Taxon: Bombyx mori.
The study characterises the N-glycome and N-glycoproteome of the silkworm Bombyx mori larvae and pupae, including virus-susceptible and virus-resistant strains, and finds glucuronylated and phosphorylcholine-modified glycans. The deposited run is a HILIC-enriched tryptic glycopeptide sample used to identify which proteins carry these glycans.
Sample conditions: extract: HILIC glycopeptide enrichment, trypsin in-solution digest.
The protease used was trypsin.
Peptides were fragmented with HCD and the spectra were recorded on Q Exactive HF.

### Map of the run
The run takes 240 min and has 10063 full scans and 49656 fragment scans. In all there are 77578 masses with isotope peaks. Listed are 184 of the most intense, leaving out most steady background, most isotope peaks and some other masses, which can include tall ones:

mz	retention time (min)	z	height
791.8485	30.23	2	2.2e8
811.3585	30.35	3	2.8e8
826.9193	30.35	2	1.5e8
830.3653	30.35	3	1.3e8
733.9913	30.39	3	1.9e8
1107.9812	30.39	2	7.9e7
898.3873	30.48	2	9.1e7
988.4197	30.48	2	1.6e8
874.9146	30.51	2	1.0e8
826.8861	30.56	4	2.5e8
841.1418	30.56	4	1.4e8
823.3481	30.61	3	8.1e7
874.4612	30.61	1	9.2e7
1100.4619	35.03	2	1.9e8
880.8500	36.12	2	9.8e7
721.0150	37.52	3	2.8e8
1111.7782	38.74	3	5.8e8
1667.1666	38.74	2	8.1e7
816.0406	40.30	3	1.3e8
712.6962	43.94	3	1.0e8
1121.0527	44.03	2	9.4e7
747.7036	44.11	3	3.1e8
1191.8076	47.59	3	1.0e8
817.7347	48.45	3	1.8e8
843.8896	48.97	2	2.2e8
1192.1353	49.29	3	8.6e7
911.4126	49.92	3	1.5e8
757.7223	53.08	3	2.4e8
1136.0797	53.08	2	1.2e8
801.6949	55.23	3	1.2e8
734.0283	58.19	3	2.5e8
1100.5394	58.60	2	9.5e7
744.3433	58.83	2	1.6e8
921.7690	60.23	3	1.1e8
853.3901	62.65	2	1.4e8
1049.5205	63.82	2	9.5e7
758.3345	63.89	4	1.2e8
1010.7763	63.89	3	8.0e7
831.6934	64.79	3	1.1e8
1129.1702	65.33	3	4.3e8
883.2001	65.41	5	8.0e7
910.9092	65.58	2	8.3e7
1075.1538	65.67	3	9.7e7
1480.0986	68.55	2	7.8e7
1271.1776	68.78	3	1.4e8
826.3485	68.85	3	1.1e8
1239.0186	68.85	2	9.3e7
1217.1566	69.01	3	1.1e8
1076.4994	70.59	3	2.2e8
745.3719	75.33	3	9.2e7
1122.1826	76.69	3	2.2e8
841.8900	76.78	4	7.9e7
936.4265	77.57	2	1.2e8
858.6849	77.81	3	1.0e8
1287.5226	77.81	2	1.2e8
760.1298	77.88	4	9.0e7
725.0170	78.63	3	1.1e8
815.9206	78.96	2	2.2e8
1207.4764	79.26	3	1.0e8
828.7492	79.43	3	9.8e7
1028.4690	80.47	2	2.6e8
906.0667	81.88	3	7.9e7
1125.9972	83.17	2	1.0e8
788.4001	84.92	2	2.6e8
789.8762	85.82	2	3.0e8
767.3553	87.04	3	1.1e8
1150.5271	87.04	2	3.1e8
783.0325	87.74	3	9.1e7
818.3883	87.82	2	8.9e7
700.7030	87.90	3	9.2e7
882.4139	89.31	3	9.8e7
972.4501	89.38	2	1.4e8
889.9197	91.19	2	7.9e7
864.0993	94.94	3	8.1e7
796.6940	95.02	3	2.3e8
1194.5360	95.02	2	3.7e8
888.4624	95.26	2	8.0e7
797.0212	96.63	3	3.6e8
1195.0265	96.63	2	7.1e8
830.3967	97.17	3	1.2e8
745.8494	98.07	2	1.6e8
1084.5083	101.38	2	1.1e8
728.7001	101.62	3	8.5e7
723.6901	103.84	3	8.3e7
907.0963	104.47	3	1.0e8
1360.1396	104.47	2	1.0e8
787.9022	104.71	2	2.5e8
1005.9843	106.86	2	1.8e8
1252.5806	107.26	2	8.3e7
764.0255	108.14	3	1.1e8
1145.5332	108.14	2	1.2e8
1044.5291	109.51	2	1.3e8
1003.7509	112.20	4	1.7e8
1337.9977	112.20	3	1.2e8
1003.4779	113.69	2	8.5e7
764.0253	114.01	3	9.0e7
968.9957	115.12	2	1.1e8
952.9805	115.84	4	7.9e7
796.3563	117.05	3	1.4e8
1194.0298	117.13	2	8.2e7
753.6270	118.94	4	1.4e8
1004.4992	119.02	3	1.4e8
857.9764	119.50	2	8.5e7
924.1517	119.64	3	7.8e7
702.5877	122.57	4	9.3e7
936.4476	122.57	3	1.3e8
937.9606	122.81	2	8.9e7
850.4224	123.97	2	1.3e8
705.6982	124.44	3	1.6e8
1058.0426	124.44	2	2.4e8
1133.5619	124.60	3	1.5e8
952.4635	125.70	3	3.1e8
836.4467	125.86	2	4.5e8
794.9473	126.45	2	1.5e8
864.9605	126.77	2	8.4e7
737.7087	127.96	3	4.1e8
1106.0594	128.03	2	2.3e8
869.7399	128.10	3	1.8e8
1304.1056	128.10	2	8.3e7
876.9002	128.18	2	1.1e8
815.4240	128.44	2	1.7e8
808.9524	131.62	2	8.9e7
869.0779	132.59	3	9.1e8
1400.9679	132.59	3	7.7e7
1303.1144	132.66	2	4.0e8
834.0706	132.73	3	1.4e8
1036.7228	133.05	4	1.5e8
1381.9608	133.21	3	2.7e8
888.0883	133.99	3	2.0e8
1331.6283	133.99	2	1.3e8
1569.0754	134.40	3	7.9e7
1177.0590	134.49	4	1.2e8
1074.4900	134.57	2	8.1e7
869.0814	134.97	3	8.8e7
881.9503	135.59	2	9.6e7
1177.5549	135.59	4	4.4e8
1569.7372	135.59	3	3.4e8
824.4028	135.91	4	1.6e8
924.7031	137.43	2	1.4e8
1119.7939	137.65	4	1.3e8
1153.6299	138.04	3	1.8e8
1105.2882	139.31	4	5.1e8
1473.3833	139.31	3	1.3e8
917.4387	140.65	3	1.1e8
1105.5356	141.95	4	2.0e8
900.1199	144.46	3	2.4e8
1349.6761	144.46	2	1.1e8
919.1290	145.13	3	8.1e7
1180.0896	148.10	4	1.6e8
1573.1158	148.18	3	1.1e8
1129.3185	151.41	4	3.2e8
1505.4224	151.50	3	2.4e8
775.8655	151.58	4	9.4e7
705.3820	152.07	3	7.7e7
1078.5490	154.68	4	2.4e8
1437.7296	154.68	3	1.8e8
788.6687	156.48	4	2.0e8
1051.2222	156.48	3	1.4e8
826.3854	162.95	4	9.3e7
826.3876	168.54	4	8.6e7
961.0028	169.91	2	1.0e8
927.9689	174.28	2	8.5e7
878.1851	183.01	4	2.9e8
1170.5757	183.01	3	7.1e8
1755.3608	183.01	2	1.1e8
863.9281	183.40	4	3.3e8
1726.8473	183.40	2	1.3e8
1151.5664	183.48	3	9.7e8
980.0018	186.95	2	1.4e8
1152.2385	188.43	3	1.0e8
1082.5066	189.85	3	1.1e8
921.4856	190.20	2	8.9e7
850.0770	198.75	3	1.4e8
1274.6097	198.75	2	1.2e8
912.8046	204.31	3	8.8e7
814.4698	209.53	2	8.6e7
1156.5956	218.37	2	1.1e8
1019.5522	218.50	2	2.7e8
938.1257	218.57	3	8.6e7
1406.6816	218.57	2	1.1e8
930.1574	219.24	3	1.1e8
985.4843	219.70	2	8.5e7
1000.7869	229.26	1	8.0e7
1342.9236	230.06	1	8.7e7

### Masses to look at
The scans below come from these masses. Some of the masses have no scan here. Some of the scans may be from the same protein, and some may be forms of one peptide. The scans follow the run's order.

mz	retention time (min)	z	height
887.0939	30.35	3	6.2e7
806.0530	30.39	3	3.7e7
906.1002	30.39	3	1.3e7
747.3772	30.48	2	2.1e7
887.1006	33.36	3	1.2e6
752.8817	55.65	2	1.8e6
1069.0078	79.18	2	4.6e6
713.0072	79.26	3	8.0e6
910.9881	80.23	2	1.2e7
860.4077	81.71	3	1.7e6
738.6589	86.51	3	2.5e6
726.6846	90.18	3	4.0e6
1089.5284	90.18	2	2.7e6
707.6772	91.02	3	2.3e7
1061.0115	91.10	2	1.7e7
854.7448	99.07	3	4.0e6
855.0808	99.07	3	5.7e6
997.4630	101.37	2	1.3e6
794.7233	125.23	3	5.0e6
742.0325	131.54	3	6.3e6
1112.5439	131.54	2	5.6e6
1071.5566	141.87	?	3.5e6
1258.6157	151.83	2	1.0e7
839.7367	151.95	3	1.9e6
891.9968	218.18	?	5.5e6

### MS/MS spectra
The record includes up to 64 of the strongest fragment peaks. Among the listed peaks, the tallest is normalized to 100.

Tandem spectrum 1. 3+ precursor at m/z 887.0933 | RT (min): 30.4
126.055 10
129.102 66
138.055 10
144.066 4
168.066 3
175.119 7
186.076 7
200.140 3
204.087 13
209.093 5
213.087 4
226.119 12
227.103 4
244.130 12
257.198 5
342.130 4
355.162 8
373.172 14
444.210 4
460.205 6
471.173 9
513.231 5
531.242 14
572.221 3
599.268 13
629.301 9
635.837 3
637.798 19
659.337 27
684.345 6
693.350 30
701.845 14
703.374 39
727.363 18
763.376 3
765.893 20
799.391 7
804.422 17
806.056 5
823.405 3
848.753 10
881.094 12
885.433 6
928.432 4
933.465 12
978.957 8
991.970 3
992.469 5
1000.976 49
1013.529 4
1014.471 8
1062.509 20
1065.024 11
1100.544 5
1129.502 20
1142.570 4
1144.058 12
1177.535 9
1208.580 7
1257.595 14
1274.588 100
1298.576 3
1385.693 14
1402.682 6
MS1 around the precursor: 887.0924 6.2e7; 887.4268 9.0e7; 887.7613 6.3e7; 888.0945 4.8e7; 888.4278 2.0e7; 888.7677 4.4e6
Annotated peaks: {"175.119": "y1", "703.374": "y7", "804.422": "y8", "933.465": "y9", "1062.509": "y10", "1177.535": "y11", "1274.588": "y12", "637.798": "y12++", "1402.682": "y13", "701.845": "y13++", "765.893": "y14++", "823.405": "y15++", "1000.976": "y18++", "1065.024": "y19++", "1100.544": "y20++", "1144.058": "y21++", "1208.580": "y22++", "806.056": "y22+++", "848.753": "y23+++", "244.130": "b2", "373.172": "b3", "460.205": "b4", "531.242": "b5", "659.337": "b6", "885.433": "b8", "1014.471": "b9", "1129.502": "b10", "1257.595": "b11", "629.301": "b11++", "1385.693": "b12", "693.350": "b12++", "799.391": "b14++", "928.432": "b16++", "978.957": "b17++", "991.970": "y18-H2O++", "992.469": "y18-NH3++", "226.119": "b2-H2O", "227.103": "b2-NH3", "355.162": "b3-H2O", "513.231": "b5-H2O", "684.345": "b12-H2O++", "881.094": "precursor-H2O+++", "200.140": "AK internal", "213.087": "PD internal", "257.198": "KK internal", "342.130": "PDE internal", "471.173": "PEED internal", "572.221": "PDEET internal", "599.268": "PEEDK internal", "727.363": "PEEDKK internal"}
Top hit: DKESAKPEEDKKPDEETPSATATR
Confidence: near certain

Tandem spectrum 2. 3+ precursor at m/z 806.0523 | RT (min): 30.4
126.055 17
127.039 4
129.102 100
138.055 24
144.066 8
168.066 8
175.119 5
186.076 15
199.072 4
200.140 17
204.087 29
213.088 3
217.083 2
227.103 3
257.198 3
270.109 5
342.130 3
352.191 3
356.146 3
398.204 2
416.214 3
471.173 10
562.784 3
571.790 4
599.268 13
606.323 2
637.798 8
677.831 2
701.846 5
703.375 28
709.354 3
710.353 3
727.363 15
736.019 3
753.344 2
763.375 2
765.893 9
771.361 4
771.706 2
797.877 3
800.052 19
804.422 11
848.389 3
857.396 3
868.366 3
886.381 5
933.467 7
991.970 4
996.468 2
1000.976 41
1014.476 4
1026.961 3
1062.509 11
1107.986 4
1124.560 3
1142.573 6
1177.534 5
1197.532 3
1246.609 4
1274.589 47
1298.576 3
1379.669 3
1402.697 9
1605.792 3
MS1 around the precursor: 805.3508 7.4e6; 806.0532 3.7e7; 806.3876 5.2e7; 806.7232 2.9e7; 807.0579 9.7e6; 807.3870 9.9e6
Against scan 1, this peptide measures about 243.12 Da lighter. The peaks in common include scan 1's y9, y10, y11, y12, y12++, y13++, y14++ and y18++. Moved by the same mass: that scan's b4 to 217.083 (b2 here), b6 to 416.214 (b4 here), b9 to 771.361 (b7 here), b10 to 886.381 (b8 here), b11 to 1014.476 (b9 here).
Annotated peaks: {"175.119": "y1", "606.323": "y6", "703.375": "y7", "352.191": "y7++", "804.422": "y8", "933.467": "y9", "1062.509": "y10", "1177.534": "y11", "1274.589": "y12", "637.798": "y12++", "701.846": "y13++", "765.893": "y14++", "1000.976": "y18++", "710.353": "y19+++", "217.083": "b2", "416.214": "b4", "771.361": "b7", "886.381": "b8", "1014.476": "b9", "1142.573": "b10", "571.790": "b10++", "677.831": "b12++", "857.396": "b15++", "991.970": "y18-H2O++", "199.072": "b2-H2O", "270.109": "b3-H2O", "398.204": "b4-H2O", "753.344": "b7-H2O", "868.366": "b8-H2O", "996.468": "b9-H2O", "1124.560": "b10-H2O", "562.784": "b10-H2O++", "848.389": "b15-H2O++", "1026.961": "b19-NH3++", "800.052": "precursor-H2O+++", "200.140": "AK internal", "213.088": "PD internal", "227.103": "PE internal", "257.198": "KK internal", "342.130": "PDE internal", "356.146": "PEE internal", "471.173": "PEED internal", "599.268": "PEEDK internal", "727.363": "PEEDKK internal"}
Top hit: ESAKPEEDKKPDEETPSATATR
Confidence: near certain

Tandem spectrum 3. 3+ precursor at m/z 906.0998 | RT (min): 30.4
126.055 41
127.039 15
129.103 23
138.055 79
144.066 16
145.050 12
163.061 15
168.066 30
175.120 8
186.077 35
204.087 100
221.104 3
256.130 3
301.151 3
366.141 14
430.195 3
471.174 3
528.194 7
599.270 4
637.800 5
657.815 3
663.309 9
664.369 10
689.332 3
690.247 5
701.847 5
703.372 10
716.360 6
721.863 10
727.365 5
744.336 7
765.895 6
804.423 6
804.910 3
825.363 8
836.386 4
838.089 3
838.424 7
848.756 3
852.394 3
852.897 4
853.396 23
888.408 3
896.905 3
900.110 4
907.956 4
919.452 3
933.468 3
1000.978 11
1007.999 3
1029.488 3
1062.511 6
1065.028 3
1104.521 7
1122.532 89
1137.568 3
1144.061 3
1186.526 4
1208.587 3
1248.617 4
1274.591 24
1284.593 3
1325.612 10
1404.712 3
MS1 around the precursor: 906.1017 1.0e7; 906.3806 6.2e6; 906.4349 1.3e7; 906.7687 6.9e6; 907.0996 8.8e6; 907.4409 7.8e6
Annotated peaks: {"175.120": "y1", "703.372": "y7", "804.423": "y8", "933.468": "y9", "1062.511": "y10", "1274.591": "y12", "637.800": "y12++", "701.847": "y13++", "765.895": "y14++", "1000.978": "y18++", "1065.028": "y19++", "1144.061": "y21++", "1208.587": "y22++", "848.756": "y23+++", "301.151": "b2", "430.195": "b3", "716.360": "b6", "1186.526": "b10", "657.815": "b11++", "721.863": "b12++", "900.110": "precursor-H2O+++"}
Top hit: (+57.02)-DKESAKPEEDKKPDEETPSATATR
Confidence: long shot
Other candidates: DK(+57.02)ESAKPEEDKKPDEETPSATATR [long shot]; D(+57.02)KESAKPEEDKKPDEETPSATATR [long shot]

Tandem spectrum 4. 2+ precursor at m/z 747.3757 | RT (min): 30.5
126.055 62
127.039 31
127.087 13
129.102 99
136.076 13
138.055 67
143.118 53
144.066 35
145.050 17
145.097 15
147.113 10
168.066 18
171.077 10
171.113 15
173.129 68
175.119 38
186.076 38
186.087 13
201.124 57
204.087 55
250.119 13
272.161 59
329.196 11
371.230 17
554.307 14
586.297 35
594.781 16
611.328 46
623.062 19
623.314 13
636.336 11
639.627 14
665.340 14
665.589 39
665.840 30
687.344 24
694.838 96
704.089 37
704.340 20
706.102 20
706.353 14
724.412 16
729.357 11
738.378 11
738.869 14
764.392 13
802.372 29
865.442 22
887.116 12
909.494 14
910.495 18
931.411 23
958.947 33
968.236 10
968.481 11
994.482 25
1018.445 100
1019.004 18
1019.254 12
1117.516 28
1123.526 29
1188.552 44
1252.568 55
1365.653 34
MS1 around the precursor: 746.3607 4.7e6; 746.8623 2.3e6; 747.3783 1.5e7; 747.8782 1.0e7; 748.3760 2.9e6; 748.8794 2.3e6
Annotated peaks: {"175.119": "y1", "636.336": "y6", "764.392": "y7", "865.442": "y8", "994.482": "y9", "1123.526": "y10", "1252.568": "y11", "1365.653": "y12", "371.230": "b3", "329.196": "y3-H2O", "738.378": "precursor-H2O++", "738.869": "precursor-NH3++"}
Top hit: KLEEETQSTTATR
Confidence: very likely

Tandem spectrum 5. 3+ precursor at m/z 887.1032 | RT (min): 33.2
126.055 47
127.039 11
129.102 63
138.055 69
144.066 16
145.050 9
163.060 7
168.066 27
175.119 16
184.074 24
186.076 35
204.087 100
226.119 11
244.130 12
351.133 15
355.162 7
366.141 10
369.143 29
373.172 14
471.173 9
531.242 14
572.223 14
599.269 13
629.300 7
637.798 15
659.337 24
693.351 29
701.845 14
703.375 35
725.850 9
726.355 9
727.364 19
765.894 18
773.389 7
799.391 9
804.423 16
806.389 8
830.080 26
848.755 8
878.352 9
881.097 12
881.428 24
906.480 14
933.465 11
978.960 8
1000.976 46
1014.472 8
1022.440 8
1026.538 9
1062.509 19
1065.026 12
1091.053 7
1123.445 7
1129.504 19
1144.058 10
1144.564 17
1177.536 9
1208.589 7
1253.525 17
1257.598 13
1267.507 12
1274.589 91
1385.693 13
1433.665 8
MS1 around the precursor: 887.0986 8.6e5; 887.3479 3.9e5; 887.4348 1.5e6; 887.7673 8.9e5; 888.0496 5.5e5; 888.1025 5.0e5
The same precursor as scan 1, but 3 min later. Shared peaks include scan 1's y12++, y13++, y14++, y18++, y19++, y21++, y22++ and y23+++.
Annotated peaks: {"175.119": "y1", "703.375": "y7", "804.423": "y8", "933.465": "y9", "1062.509": "y10", "1177.536": "y11", "1274.589": "y12", "637.798": "y12++", "701.845": "y13++", "765.894": "y14++", "1000.976": "y18++", "1065.026": "y19++", "1144.058": "y21++", "1208.589": "y22++", "848.755": "y23+++", "244.130": "b2", "373.172": "b3", "531.242": "b5", "659.337": "b6", "1014.472": "b9", "1129.504": "b10", "1257.598": "b11", "629.300": "b11++", "1385.693": "b12", "693.351": "b12++", "799.391": "b14++", "978.960": "b17++", "226.119": "b2-H2O", "355.162": "b3-H2O", "881.097": "precursor-H2O+++", "881.428": "precursor-NH3+++", "471.173": "PEED internal", "572.223": "PDEET internal", "599.269": "PEEDK internal", "727.364": "PEEDKK internal", "1144.564": "y21++ iso1"}
Top hit: DKESAKPEEDKKPDEETPSATATR
Confidence: near certain

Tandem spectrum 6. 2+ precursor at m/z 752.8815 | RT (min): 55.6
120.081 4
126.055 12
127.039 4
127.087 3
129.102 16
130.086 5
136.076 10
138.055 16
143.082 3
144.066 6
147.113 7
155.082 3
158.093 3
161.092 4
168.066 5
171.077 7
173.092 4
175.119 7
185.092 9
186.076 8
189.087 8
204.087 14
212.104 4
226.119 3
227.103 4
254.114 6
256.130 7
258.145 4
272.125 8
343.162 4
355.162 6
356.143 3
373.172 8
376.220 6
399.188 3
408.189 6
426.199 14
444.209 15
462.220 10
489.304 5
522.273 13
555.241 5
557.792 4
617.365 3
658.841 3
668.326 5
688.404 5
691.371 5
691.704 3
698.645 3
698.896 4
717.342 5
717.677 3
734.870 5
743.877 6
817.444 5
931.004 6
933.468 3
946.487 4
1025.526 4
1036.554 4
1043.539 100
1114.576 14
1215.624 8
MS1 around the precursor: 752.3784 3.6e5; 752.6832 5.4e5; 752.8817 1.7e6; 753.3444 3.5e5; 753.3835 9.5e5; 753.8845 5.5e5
Annotated peaks: {"147.113": "y1", "376.220": "y3", "489.304": "y4", "617.365": "y5", "688.404": "y6", "817.444": "y7", "946.487": "y8", "1043.539": "y9", "522.273": "y9++", "1114.576": "y10", "557.792": "y10++", "1215.624": "y11", "658.841": "y12++", "189.087": "b2", "462.220": "b5", "129.102": "y1-H2O", "130.086": "y1-NH3", "258.145": "y2-NH3", "1025.526": "y9-H2O", "171.077": "b2-H2O", "272.125": "b3-H2O", "373.172": "b4-H2O", "444.209": "b5-H2O", "161.092": "a2", "743.877": "precursor-H2O++", "155.082": "TA-H2O internal", "173.092": "TA internal", "227.103": "PE internal", "356.143": "PEE internal", "399.188": "TAPE internal", "555.241": "PEEAQ internal", "668.326": "PEEAQL internal"}
Top hit: TSTTAPEEAQLTQK
Confidence: near certain

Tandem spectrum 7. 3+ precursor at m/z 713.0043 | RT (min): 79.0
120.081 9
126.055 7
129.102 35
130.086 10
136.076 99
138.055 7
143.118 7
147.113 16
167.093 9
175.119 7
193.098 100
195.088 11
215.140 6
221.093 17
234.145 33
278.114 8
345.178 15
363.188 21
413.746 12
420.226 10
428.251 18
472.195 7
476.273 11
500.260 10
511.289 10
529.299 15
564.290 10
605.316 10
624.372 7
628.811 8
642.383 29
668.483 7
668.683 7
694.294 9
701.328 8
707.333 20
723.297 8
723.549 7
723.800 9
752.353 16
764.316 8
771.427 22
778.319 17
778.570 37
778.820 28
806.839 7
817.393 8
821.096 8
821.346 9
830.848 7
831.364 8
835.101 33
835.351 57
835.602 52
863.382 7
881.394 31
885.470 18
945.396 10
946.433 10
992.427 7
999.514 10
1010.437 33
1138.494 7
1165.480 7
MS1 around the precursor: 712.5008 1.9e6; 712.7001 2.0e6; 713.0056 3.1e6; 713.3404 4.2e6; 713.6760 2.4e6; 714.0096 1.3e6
Annotated peaks: {"147.113": "y1", "234.145": "y2", "363.188": "y3", "476.273": "y4", "605.316": "y5", "752.353": "y6", "881.394": "y7", "1010.437": "y8", "1138.494": "y9", "428.251": "b4", "529.299": "b5", "642.383": "b6", "771.427": "b7", "885.470": "b8", "999.514": "b9", "500.260": "b9++", "564.290": "b10++", "628.811": "b11++", "831.364": "b14++", "129.102": "y1-H2O", "130.086": "y1-NH3", "345.178": "y3-H2O", "817.393": "y7-CH4SO", "863.382": "y7-H2O", "946.433": "y8-CH4SO", "992.427": "y8-H2O", "511.289": "b5-H2O", "624.372": "b6-H2O", "707.333": "precursor-NH3+++"}
Top hit: KGEITIENNQEEM(+15.99)EIESK
Confidence: near certain

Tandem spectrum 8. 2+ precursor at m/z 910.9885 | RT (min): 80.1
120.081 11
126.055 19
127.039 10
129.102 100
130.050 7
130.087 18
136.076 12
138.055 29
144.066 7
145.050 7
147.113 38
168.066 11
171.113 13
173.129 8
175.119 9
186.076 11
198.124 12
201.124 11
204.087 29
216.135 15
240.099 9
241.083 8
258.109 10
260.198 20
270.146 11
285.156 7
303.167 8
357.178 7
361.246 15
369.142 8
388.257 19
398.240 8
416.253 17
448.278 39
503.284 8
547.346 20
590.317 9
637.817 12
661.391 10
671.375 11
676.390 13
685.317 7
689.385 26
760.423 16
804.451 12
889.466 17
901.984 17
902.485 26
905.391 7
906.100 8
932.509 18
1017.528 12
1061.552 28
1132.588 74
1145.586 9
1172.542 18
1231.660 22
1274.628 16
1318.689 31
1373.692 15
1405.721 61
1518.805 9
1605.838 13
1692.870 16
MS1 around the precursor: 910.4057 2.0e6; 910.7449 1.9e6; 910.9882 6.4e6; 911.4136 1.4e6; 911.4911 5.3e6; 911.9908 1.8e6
Annotated peaks: {"147.113": "y1", "260.198": "y2", "361.246": "y3", "448.278": "y4", "547.346": "y5", "676.390": "y6", "804.451": "y7", "932.509": "y8", "1061.552": "y9", "1132.588": "y10", "1231.660": "y11", "1318.689": "y12", "1405.721": "y13", "1518.805": "y14", "1605.838": "y15", "1692.870": "y16", "216.135": "b2", "303.167": "b3", "416.253": "b4", "503.284": "b5", "590.317": "b6", "689.385": "b7", "760.423": "b8", "889.466": "b9", "1017.528": "b10", "1145.586": "b11", "1274.628": "b12", "637.817": "b12++", "1373.692": "b13", "129.102": "y1-H2O", "130.087": "y1-NH3", "198.124": "b2-H2O", "285.156": "b3-H2O", "398.240": "b4-H2O", "671.375": "b7-H2O", "388.257": "a4", "661.391": "a7", "901.984": "precursor-H2O++", "171.113": "VA internal", "173.129": "SI-CO internal", "201.124": "SI internal", "240.099": "EQ-H2O internal", "258.109": "EQ internal", "357.178": "QEV internal", "902.485": "precursor-H2O++ iso1"}
Top hit: KSSISSVAEQQEVSTLK
Confidence: near certain

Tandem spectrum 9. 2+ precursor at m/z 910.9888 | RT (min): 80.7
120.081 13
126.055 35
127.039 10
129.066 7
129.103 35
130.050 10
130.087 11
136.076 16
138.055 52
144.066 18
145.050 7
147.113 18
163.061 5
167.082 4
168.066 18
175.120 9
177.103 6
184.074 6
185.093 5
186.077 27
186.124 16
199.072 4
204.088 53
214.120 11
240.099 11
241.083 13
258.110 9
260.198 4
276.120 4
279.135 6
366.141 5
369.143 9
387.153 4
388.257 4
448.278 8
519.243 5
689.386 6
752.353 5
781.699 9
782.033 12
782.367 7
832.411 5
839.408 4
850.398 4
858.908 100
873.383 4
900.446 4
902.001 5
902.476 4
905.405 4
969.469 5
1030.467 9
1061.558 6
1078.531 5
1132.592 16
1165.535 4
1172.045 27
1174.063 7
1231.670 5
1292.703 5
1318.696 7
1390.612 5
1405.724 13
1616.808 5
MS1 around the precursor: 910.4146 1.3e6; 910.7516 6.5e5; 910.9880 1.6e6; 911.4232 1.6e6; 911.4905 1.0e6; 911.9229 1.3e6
The same precursor as scan 8. The peaks in common include that scan's y1, y2, y4, y9, y10, y11, y12 and y13.
Annotated peaks: {"147.113": "y1", "260.198": "y2", "448.278": "y4", "1061.558": "y9", "1132.592": "y10", "1231.670": "y11", "1318.696": "y12", "1405.724": "y13", "689.386": "b7", "129.103": "y1-H2O", "130.087": "y1-NH3", "902.476": "precursor-NH3++"}
Top hit: KSSISSVAEQQEVSTLK
Confidence: very likely

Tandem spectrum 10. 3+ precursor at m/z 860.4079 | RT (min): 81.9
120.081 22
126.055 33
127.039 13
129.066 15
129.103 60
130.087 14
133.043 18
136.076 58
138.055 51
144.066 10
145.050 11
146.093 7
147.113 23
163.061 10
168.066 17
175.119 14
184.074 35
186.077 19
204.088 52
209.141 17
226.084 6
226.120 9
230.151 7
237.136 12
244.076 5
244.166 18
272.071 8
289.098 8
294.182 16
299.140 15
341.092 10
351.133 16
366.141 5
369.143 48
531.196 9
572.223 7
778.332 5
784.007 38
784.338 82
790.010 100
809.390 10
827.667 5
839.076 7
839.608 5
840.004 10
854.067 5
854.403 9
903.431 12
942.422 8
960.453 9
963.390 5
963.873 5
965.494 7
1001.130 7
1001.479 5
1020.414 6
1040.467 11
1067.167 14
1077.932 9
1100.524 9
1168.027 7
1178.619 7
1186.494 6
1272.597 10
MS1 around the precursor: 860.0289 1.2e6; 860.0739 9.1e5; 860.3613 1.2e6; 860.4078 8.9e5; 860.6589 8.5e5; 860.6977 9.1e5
Annotated peaks: {"147.113": "y1", "244.166": "y2", "1178.619": "y10", "942.422": "b8", "1168.027": "b20++", "129.103": "y1-H2O", "130.087": "y1-NH3", "226.120": "b2-H2O", "854.067": "precursor-H2O+++", "854.403": "precursor-NH3+++", "120.081": "F immonium"}
Top hit: DKDNDKPEPM(+15.99)DVDENFSITKPK via the M+1 peak
Confidence: toss-up
Other candidates: DKDNDKPEP(+15.99)MDVDENFSITKPK via the M+1 peak [long shot]

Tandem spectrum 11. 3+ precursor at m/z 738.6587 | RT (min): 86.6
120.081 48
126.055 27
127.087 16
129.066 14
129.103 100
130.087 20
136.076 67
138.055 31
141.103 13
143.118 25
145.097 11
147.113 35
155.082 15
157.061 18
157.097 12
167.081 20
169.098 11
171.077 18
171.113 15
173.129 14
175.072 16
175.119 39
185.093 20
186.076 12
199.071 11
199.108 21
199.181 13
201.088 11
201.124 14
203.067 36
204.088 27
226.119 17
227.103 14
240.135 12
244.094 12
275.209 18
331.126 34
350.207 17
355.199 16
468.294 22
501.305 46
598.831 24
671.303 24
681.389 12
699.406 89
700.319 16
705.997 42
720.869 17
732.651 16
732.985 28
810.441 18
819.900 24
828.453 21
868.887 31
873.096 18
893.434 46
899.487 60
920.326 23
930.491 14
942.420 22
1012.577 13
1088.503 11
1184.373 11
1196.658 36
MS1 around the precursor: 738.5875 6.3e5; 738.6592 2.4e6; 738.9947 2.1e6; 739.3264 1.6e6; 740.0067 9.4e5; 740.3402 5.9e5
Annotated peaks: {"147.113": "y1", "275.209": "y2", "501.305": "y4", "699.406": "y6", "350.207": "y6++", "828.453": "y7", "899.487": "y8", "1012.577": "y9", "1196.658": "y11", "598.831": "y11++", "720.869": "y13++", "868.887": "y15++", "942.420": "y16++", "671.303": "y17+++", "203.067": "b2", "331.126": "b3", "129.103": "y1-H2O", "130.087": "y1-NH3", "681.389": "y6-H2O", "810.441": "y7-H2O", "819.900": "y15-H3PO4++", "893.434": "y16-H3PO4++", "920.326": "b8-H3PO4", "1184.373": "b10-H2O", "175.072": "a2", "705.997": "precursor-H3PO4+++", "732.651": "precursor-H2O+++", "732.985": "precursor-NH3+++", "157.097": "PS-CO internal", "167.081": "PS-H2O internal", "171.113": "PT-CO internal", "173.129": "SI-CO internal", "185.093": "PS internal", "199.108": "PT internal", "201.088": "AE internal", "201.124": "SI internal", "227.103": "EP internal", "244.094": "DQ internal", "355.199": "PEK internal", "120.081": "F immonium"}
Top hit: SDQFS(+79.97)EDEPSIAEPTPEKK
Confidence: near certain

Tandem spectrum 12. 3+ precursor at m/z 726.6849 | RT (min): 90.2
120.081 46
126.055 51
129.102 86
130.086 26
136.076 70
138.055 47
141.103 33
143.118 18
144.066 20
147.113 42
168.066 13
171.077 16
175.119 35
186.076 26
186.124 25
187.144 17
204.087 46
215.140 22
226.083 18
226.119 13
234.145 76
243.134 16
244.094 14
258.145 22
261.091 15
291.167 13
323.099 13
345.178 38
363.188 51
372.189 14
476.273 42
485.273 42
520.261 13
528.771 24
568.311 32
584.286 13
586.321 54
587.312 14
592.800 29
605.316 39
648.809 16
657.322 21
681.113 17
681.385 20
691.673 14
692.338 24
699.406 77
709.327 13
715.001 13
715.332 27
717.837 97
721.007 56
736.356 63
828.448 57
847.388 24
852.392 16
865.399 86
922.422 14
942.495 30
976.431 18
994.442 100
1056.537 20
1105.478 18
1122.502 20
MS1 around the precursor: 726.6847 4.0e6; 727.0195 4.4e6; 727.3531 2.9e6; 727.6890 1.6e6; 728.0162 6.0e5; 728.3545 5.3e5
Relative to scan 7, the neutral mass is about 41.04 Da heavier. Shared peaks include scan 7's y1, y2, y3, y4 and y5.
Annotated peaks: {"147.113": "y1", "234.145": "y2", "363.188": "y3", "476.273": "y4", "605.316": "y5", "736.356": "y6", "865.399": "y7", "994.442": "y8", "1122.502": "y9", "847.388": "y14++", "186.124": "b1", "372.189": "b3", "485.273": "b4", "586.321": "b5", "699.406": "b6", "828.448": "b7", "942.495": "b8", "1056.537": "b9", "528.771": "b9++", "592.800": "b10++", "657.322": "b11++", "129.102": "y1-H2O", "130.086": "y1-NH3", "345.178": "y3-H2O", "976.431": "y8-H2O", "1105.478": "y9-NH3", "226.119": "b2-NH3", "568.311": "b5-H2O", "520.261": "b9-NH3++", "584.286": "b10-NH3++", "648.809": "b11-NH3++", "721.007": "precursor-NH3+++", "187.144": "IT-CO internal", "215.140": "IT internal", "226.083": "EN-H2O internal", "243.134": "EI internal", "244.094": "EN internal", "261.091": "EM internal"}
Top hit: (+57.02)-KGEITIENNQEEMEIESK
Confidence: very likely

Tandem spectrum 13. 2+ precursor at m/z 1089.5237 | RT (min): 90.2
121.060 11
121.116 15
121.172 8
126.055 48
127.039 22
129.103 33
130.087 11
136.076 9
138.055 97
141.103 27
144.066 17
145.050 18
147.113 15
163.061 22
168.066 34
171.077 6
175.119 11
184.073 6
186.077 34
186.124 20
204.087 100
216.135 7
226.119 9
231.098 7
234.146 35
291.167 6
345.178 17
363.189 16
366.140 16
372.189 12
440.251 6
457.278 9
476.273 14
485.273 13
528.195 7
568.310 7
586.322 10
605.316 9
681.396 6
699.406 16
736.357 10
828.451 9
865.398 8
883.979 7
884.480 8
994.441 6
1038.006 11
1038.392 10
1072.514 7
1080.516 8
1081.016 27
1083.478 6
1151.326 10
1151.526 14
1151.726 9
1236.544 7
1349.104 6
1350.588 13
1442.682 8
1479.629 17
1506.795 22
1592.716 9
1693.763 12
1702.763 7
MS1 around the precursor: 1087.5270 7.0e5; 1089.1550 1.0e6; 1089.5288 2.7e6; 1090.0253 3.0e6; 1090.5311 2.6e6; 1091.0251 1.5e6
The same neutral mass as scan 12, in a different charge state and at about the same time. Shared peaks include that scan's y1, y2, y3, y4, y5, y6, y7 and y8.
Annotated peaks: {"147.113": "y1", "234.146": "y2", "363.189": "y3", "476.273": "y4", "605.316": "y5", "736.357": "y6", "865.398": "y7", "994.441": "y8", "1236.544": "y10", "1350.588": "y11", "1479.629": "y12", "1592.716": "y13", "1693.763": "y14", "186.124": "b1", "372.189": "b3", "485.273": "b4", "586.322": "b5", "699.406": "b6", "828.451": "b7", "1442.682": "b12", "1702.763": "b14", "129.103": "y1-H2O", "130.087": "y1-NH3", "216.135": "y2-H2O", "345.178": "y3-H2O", "226.119": "b2-NH3", "568.310": "b5-H2O", "681.396": "b6-H2O", "457.278": "a4", "1080.516": "precursor-H2O++"}
Top hit: (+57.02)-KGEITIENNQEEMEIESK
Confidence: very likely

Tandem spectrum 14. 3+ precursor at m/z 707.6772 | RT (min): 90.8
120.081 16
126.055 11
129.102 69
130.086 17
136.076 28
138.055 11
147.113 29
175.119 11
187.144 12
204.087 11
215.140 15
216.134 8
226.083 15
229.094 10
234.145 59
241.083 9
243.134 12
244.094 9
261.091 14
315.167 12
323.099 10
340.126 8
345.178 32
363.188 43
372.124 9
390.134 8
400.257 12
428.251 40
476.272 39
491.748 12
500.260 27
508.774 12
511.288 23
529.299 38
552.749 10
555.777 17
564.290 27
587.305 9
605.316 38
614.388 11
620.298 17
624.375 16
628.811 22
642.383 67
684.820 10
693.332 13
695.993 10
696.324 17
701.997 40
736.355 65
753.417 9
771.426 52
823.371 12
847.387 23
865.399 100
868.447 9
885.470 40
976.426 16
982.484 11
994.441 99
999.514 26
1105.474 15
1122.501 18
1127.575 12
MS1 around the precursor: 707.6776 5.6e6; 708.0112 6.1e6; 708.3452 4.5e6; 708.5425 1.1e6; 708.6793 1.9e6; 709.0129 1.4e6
Compared with scan 13, the neutral mass is about 57.02 Da lighter. Shared peaks include scan 13's y1, y2, y3, y4, y5, y6, y7 and y8. Moved by the same mass: that scan's b3 to 315.167, b4 to 428.251, b5 to 529.299, b6 to 642.383, b7 to 771.426.
Annotated peaks: {"147.113": "y1", "234.145": "y2", "363.188": "y3", "476.272": "y4", "605.316": "y5", "736.355": "y6", "865.399": "y7", "994.441": "y8", "1122.501": "y9", "847.387": "y14++", "315.167": "b3", "428.251": "b4", "529.299": "b5", "642.383": "b6", "771.426": "b7", "885.470": "b8", "999.514": "b9", "500.260": "b9++", "1127.575": "b10", "564.290": "b10++", "628.811": "b11++", "693.332": "b12++", "823.371": "b14++", "129.102": "y1-H2O", "130.086": "y1-NH3", "216.134": "y2-H2O", "345.178": "y3-H2O", "587.305": "y5-H2O", "976.426": "y8-H2O", "1105.474": "y9-NH3", "552.749": "y9-H2O++", "511.288": "b5-H2O", "624.375": "b6-H2O", "753.417": "b7-H2O", "868.447": "b8-NH3", "982.484": "b9-NH3", "491.748": "b9-NH3++", "555.777": "b10-NH3++", "620.298": "b11-NH3++", "684.820": "b12-NH3++", "400.257": "a4", "614.388": "a6", "701.997": "precursor-NH3+++", "187.144": "IT-CO internal", "215.140": "IT internal", "226.083": "EN-H2O internal", "229.094": "NN internal", "243.134": "EI internal", "244.094": "EN internal", "261.091": "EM internal", "372.124": "EEM-H2O internal", "390.134": "EEM internal"}
Top hit: KGEITIENNQEEMEIESK
Confidence: near certain

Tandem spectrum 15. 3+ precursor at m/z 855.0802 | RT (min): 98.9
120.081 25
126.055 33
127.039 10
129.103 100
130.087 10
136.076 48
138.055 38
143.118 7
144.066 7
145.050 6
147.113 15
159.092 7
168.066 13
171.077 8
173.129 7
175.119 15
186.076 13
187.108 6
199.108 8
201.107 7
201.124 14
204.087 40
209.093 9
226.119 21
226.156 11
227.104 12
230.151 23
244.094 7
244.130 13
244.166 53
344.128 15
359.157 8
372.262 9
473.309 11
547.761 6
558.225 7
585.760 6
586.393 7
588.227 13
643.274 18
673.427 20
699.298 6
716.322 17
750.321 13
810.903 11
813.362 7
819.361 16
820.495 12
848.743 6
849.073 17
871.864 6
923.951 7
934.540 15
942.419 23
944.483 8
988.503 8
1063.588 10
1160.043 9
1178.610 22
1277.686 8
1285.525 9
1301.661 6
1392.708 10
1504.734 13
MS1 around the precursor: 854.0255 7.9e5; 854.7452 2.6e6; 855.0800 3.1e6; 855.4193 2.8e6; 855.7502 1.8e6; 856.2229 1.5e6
Annotated peaks: {"147.113": "y1", "244.166": "y2", "372.262": "y3", "473.309": "y4", "586.393": "y5", "673.427": "y6", "820.495": "y7", "934.540": "y8", "1063.588": "y9", "1178.610": "y10", "1277.686": "y11", "1392.708": "y12", "810.903": "y14++", "923.951": "y16++", "244.130": "b2", "359.157": "b3", "588.227": "b5", "716.322": "b6", "942.419": "b8", "585.760": "b10++", "643.274": "b11++", "750.321": "b13++", "871.864": "b15++", "129.103": "y1-H2O", "130.087": "y1-NH3", "226.156": "y2-H2O", "226.119": "b2-H2O", "227.104": "b2-NH3", "171.077": "b3-H2O++", "699.298": "b6-NH3", "848.743": "precursor-H2O+++", "849.073": "precursor-NH3+++", "173.129": "SI-CO internal", "201.124": "SI internal", "230.151": "TK internal", "244.094": "EN internal", "344.128": "PMD internal", "558.225": "PMDVD internal", "120.081": "F immonium"}
Top hit: DKDNDKPEPMDVDENFSITKPK via the M+1 peak
Confidence: near certain

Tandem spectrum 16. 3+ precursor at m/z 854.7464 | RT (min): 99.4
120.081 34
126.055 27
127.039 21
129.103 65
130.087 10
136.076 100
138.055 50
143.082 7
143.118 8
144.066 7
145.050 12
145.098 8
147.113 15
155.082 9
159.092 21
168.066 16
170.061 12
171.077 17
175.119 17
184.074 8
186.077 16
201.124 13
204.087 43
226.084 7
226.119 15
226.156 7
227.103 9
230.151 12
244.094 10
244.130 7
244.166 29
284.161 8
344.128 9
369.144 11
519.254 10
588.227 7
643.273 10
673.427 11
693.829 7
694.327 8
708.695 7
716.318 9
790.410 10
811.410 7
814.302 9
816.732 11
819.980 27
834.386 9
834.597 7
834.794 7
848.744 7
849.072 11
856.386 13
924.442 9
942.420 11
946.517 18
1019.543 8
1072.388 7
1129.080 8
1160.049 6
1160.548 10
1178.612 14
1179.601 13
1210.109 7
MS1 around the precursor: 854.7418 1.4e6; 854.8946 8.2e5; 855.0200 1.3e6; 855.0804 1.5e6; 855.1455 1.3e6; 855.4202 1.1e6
Annotated peaks: {"147.113": "y1", "244.166": "y2", "673.427": "y6", "1178.612": "y10", "244.130": "b2", "588.227": "b5", "716.318": "b6", "942.420": "b8", "643.273": "b11++", "129.103": "y1-H2O", "130.087": "y1-NH3", "226.156": "y2-H2O", "226.119": "b2-H2O", "227.103": "b2-NH3", "171.077": "b3-H2O++", "848.744": "precursor-H2O+++", "849.072": "precursor-NH3+++", "344.128": "PMD internal", "120.081": "F immonium"}
Top hit: DKDNDKPEPMDVDENFSITKPK
Confidence: very likely

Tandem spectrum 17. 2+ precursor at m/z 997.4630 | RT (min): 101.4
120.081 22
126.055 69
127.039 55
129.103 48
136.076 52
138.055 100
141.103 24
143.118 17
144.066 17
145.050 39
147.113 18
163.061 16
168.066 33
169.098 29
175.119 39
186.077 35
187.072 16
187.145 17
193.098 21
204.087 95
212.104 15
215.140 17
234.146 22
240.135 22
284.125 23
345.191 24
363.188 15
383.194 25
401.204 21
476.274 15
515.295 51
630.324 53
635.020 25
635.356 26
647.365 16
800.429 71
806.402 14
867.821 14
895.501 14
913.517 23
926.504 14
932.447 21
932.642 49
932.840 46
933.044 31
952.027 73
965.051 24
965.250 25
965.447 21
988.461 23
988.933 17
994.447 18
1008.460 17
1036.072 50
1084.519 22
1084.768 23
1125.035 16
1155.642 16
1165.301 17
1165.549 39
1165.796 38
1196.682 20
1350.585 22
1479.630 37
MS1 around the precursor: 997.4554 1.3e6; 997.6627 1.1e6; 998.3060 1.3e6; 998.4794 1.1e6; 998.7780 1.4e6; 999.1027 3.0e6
Annotated peaks: {"147.113": "y1", "234.146": "y2", "363.188": "y3", "476.274": "y4", "994.447": "y8", "1350.585": "y11", "1479.630": "y12", "187.072": "b2", "401.204": "b4", "129.103": "y1-H2O", "383.194": "b4-H2O"}
Top hit: GEITIENNQEEMEIESK via the M+1 peak
Confidence: very likely

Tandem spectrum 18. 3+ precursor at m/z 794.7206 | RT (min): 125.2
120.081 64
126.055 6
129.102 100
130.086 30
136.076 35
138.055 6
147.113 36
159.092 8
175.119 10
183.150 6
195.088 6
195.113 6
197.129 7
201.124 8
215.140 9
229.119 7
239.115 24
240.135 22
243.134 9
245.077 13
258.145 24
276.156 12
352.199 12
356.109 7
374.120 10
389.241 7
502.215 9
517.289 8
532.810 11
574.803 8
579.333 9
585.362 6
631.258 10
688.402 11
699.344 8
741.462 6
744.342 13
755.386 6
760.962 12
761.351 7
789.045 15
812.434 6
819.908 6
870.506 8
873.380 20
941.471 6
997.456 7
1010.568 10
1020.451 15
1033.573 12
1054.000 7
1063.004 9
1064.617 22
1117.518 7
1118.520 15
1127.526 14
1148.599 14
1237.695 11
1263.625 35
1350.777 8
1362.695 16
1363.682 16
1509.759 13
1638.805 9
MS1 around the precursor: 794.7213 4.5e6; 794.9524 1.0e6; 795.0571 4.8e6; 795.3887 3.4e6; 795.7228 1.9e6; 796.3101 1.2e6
Annotated peaks: {"147.113": "y1", "276.156": "y2", "389.241": "y3", "585.362": "y5", "741.462": "y6", "870.506": "y7", "1033.573": "y8", "517.289": "y8++", "1148.599": "y9", "574.803": "y9++", "1263.625": "y10", "1362.695": "y11", "1509.759": "y12", "755.386": "y12++", "1638.805": "y13", "819.908": "y13++", "1063.004": "y17++", "1127.526": "y18++", "258.145": "b2", "502.215": "b4", "631.258": "b5", "744.342": "b6", "873.380": "b7", "1020.451": "b8", "997.456": "b16++", "1054.000": "b17++", "1118.520": "b18++", "129.102": "y1-H2O", "130.086": "y1-NH3", "240.135": "b2-H2O", "789.045": "precursor-NH3+++", "197.129": "PV internal", "215.140": "EI-CO internal", "243.134": "EI internal", "245.077": "ED internal", "356.109": "EED-H2O internal", "374.120": "EED internal", "120.081": "F immonium", "136.076": "Y immonium"}
Top hit: KEEDEIEFVDDYERPVLEK
Confidence: near certain

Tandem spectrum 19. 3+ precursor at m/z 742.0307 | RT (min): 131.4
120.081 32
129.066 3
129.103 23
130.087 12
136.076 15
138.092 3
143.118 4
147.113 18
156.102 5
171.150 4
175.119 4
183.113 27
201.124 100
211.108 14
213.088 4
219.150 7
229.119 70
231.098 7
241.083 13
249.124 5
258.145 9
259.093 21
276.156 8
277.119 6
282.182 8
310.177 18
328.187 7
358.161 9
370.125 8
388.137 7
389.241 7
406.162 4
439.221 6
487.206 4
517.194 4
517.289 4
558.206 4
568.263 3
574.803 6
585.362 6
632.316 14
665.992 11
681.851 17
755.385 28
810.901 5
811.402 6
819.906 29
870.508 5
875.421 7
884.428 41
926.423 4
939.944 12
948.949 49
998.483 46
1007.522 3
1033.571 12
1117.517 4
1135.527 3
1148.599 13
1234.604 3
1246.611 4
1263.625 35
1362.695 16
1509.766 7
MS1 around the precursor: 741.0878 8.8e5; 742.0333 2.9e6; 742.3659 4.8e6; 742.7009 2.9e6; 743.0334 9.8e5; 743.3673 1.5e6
Annotated peaks: {"147.113": "y1", "276.156": "y2", "389.241": "y3", "585.362": "y5", "870.508": "y7", "1033.571": "y8", "517.289": "y8++", "1148.599": "y9", "574.803": "y9++", "1263.625": "y10", "632.316": "y10++", "1362.695": "y11", "681.851": "y11++", "1509.766": "y12", "755.385": "y12++", "819.906": "y13++", "884.428": "y14++", "948.949": "y15++", "998.483": "y16++", "665.992": "y16+++", "229.119": "b2", "328.187": "b3", "129.103": "y1-H2O", "130.087": "y1-NH3", "258.145": "y2-H2O", "810.901": "y13-H2O++", "875.421": "y14-H2O++", "939.944": "y15-H2O++", "211.108": "b2-H2O", "310.177": "b3-H2O", "439.221": "b4-H2O", "568.263": "b5-H2O", "201.124": "a2", "231.098": "EE-CO internal", "241.083": "EE-H2O internal", "249.124": "EF-CO internal", "259.093": "EE internal", "277.119": "EF internal", "358.161": "VEE internal", "370.125": "EEE-H2O internal", "388.137": "EEE internal", "406.162": "EEF internal", "487.206": "VEEE internal", "120.081": "F immonium", "136.076": "Y immonium", "811.402": "y13-H2O++ iso1"}
Top hit: EVVEEEFVDDYERPVLEK
Confidence: near certain

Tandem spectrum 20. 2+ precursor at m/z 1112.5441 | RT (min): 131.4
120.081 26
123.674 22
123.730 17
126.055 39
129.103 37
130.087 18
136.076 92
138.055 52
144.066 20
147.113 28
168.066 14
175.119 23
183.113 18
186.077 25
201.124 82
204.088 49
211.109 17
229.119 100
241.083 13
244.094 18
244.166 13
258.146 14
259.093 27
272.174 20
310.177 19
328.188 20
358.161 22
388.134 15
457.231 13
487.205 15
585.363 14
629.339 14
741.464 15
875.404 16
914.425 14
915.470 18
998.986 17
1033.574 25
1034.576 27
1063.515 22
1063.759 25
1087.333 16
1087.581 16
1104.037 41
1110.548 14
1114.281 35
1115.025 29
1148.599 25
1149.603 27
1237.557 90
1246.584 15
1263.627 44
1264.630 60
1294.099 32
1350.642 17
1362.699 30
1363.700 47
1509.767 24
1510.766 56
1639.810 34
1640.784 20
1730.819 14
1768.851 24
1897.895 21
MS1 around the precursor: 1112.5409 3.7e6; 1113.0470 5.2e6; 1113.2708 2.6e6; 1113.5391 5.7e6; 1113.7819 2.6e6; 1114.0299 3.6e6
The same neutral mass as scan 19, in a different charge state and at about the same time. The peaks in common include scan 19's b3, y1, y5, y8, y9, y10, y11 and y12.
Annotated peaks: {"147.113": "y1", "585.363": "y5", "741.464": "y6", "1033.574": "y8", "1148.599": "y9", "1263.627": "y10", "1362.699": "y11", "1509.767": "y12", "229.119": "b2", "328.188": "b3", "457.231": "b4", "129.103": "y1-H2O", "130.087": "y1-NH3", "258.146": "y2-H2O", "211.109": "b2-H2O", "310.177": "b3-H2O", "201.124": "a2", "1104.037": "precursor-NH3++", "358.161": "VEE internal", "388.134": "EEE internal", "487.205": "VEEE internal", "120.081": "F immonium", "136.076": "Y immonium", "1034.576": "y8 iso1", "1149.603": "y9 iso1", "1264.630": "y10 iso1", "1363.700": "y11 iso1"}
Top hit: EVVEEEFVDDYERPVLEK
Confidence: near certain

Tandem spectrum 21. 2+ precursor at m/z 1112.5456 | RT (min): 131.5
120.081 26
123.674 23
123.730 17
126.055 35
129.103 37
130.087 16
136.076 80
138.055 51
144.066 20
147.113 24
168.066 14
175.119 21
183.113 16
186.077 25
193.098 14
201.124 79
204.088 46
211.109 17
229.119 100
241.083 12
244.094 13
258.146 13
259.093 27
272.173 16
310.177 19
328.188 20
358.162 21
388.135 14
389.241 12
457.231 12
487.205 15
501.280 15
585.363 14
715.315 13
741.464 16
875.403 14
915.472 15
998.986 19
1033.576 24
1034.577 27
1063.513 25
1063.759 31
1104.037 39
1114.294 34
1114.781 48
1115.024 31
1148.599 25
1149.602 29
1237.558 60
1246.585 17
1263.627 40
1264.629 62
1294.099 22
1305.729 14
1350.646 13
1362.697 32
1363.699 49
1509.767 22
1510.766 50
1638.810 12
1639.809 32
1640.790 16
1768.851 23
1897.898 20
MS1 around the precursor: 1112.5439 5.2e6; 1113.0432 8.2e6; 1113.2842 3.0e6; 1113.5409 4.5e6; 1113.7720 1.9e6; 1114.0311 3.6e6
The same precursor as scan 20 and at about the same time. Recurring here: scan 20's y1, y5, y6, y8, y9, y10, y11 and y12.
Annotated peaks: {"147.113": "y1", "389.241": "y3", "585.363": "y5", "741.464": "y6", "1033.576": "y8", "1148.599": "y9", "1263.627": "y10", "1362.697": "y11", "1509.767": "y12", "1638.810": "y13", "229.119": "b2", "328.188": "b3", "457.231": "b4", "715.315": "b6", "129.103": "y1-H2O", "130.087": "y1-NH3", "258.146": "y2-H2O", "211.109": "b2-H2O", "310.177": "b3-H2O", "201.124": "a2", "1104.037": "precursor-NH3++", "358.162": "VEE internal", "388.135": "EEE internal", "487.205": "VEEE internal", "120.081": "F immonium", "136.076": "Y immonium", "1034.577": "y8 iso1", "1149.602": "y9 iso1", "1363.699": "y11 iso1"}
Top hit: EVVEEEFVDDYERPVLEK
Confidence: near certain

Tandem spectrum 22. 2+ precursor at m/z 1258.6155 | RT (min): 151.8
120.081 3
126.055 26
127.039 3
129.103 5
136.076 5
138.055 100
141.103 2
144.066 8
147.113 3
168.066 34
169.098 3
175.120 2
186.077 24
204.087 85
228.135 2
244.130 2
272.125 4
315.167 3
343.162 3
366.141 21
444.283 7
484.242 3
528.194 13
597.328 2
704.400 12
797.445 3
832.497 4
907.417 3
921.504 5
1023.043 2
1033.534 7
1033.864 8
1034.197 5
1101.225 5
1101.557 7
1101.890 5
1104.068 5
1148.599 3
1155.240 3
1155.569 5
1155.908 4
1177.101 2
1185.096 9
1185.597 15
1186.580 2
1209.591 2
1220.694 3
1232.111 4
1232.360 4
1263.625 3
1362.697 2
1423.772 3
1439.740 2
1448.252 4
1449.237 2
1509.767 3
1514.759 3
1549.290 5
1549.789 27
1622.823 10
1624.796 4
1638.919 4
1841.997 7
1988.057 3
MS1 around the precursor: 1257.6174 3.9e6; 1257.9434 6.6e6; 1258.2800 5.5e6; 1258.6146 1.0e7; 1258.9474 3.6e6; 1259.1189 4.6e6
Annotated peaks: {"147.113": "y1", "1148.599": "y9", "1263.625": "y10", "1362.697": "y11", "1509.767": "y12", "1624.796": "y13", "228.135": "b2", "315.167": "b3", "129.103": "y1-H2O", "120.081": "F immonium", "136.076": "Y immonium"}
Top hit: LNSDGYELDFVDDYERPVLEK
Confidence: very likely

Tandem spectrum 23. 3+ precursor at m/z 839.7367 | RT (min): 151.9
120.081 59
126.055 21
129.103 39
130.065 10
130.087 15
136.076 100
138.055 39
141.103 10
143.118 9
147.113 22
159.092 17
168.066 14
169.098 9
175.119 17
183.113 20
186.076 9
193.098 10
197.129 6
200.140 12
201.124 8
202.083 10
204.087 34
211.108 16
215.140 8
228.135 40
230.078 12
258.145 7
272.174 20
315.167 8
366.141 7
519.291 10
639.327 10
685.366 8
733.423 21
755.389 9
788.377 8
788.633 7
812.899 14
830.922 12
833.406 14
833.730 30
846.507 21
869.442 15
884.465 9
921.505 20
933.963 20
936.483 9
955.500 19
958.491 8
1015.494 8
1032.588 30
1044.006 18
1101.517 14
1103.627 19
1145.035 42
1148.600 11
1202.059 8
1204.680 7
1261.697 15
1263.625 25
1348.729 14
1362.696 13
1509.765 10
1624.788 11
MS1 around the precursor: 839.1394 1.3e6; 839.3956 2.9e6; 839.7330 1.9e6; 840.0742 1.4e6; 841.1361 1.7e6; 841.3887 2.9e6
Annotated peaks: {"147.113": "y1", "1148.600": "y9", "1263.625": "y10", "1362.696": "y11", "1509.765": "y12", "755.389": "y12++", "1624.788": "y13", "812.899": "y13++", "869.442": "y14++", "933.963": "y15++", "1015.494": "y16++", "1044.006": "y17++", "1101.517": "y18++", "1145.035": "y19++", "1202.059": "y20++", "228.135": "b2", "315.167": "b3", "129.103": "y1-H2O", "130.087": "y1-NH3", "258.145": "y2-H2O", "211.108": "b2-NH3", "200.140": "a2", "833.406": "precursor-H2O+++", "833.730": "precursor-NH3+++", "197.129": "PV internal", "202.083": "NS internal", "120.081": "F immonium", "136.076": "Y immonium"}
Top hit: LNSDGYELDFVDDYERPVLEK via the M+1 peak
Confidence: near certain

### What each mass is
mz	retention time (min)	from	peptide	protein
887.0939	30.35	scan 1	DKESAKPEEDKKPDEETPSATATR	Hemolin (A0A8R2M820)
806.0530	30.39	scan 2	ESAKPEEDKKPDEETPSATATR	Hemolin (A0A8R2M820)
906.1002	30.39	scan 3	(+57.02)-DKESAKPEEDKKPDEETPSATATR (only a guess)	Hemolin (A0A8R2M820), if the peptide is right
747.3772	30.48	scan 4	KLEEETQSTTATR	Hemolin (A0A8R2M820)
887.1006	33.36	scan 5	DKESAKPEEDKKPDEETPSATATR	Hemolin (A0A8R2M820)
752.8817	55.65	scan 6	TSTTAPEEAQLTQK	Hemolin (A0A8R2M820)
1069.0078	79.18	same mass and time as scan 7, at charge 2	KGEITIENNQEEM(+15.99)EIESK	Hemolin (A0A8R2M820)
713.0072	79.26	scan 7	KGEITIENNQEEM(+15.99)EIESK	Hemolin (A0A8R2M820)
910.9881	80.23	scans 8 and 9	KSSISSVAEQQEVSTLK	Hemolin (A0A8R2M820)
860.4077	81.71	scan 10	DKDNDKPEPM(+15.99)DVDENFSITKPK via the M+1 peak (only a guess)	Hemolin (A0A8R2M820), if the peptide is right
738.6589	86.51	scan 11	SDQFS(+79.97)EDEPSIAEPTPEKK	Hemolin (A0A8R2M820)
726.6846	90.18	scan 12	(+57.02)-KGEITIENNQEEMEIESK	Hemolin (A0A8R2M820)
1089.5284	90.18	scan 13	(+57.02)-KGEITIENNQEEMEIESK	Hemolin (A0A8R2M820)
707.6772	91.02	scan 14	KGEITIENNQEEMEIESK	Hemolin (A0A8R2M820)
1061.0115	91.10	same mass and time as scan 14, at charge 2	KGEITIENNQEEMEIESK	Hemolin (A0A8R2M820)
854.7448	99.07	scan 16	DKDNDKPEPMDVDENFSITKPK	Hemolin (A0A8R2M820)
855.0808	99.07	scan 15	DKDNDKPEPMDVDENFSITKPK via the M+1 peak	Hemolin (A0A8R2M820)
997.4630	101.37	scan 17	GEITIENNQEEMEIESK via the M+1 peak	Hemolin (A0A8R2M820)
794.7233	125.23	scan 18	KEEDEIEFVDDYERPVLEK	Hemolin (A0A8R2M820)
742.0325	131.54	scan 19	EVVEEEFVDDYERPVLEK	Hemolin (A0A8R2M820)
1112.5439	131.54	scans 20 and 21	EVVEEEFVDDYERPVLEK	Hemolin (A0A8R2M820)
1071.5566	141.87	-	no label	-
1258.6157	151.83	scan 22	LNSDGYELDFVDDYERPVLEK	Hemolin (A0A8R2M820)
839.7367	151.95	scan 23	LNSDGYELDFVDDYERPVLEK via the M+1 peak	Hemolin (A0A8R2M820)
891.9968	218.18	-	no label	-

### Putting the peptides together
- Scans 1, 2, 4, 5, 6, 7, 8, 9, 11, 12, 13, 14, 15, 16, 17, 18, 19, 20, 21, 22 and 23: 12 peptides of Hemolin (A0A8R2M820). These scans cover residues 904-921, 1026-1044, 1076-1094, 1297-1314, 1332-1344, 1350-1373, 1379-1400, 1473-1486, 1552-1572 and 1647-1663 of its 9878 residues. Scans 3 and 10 may belong here too.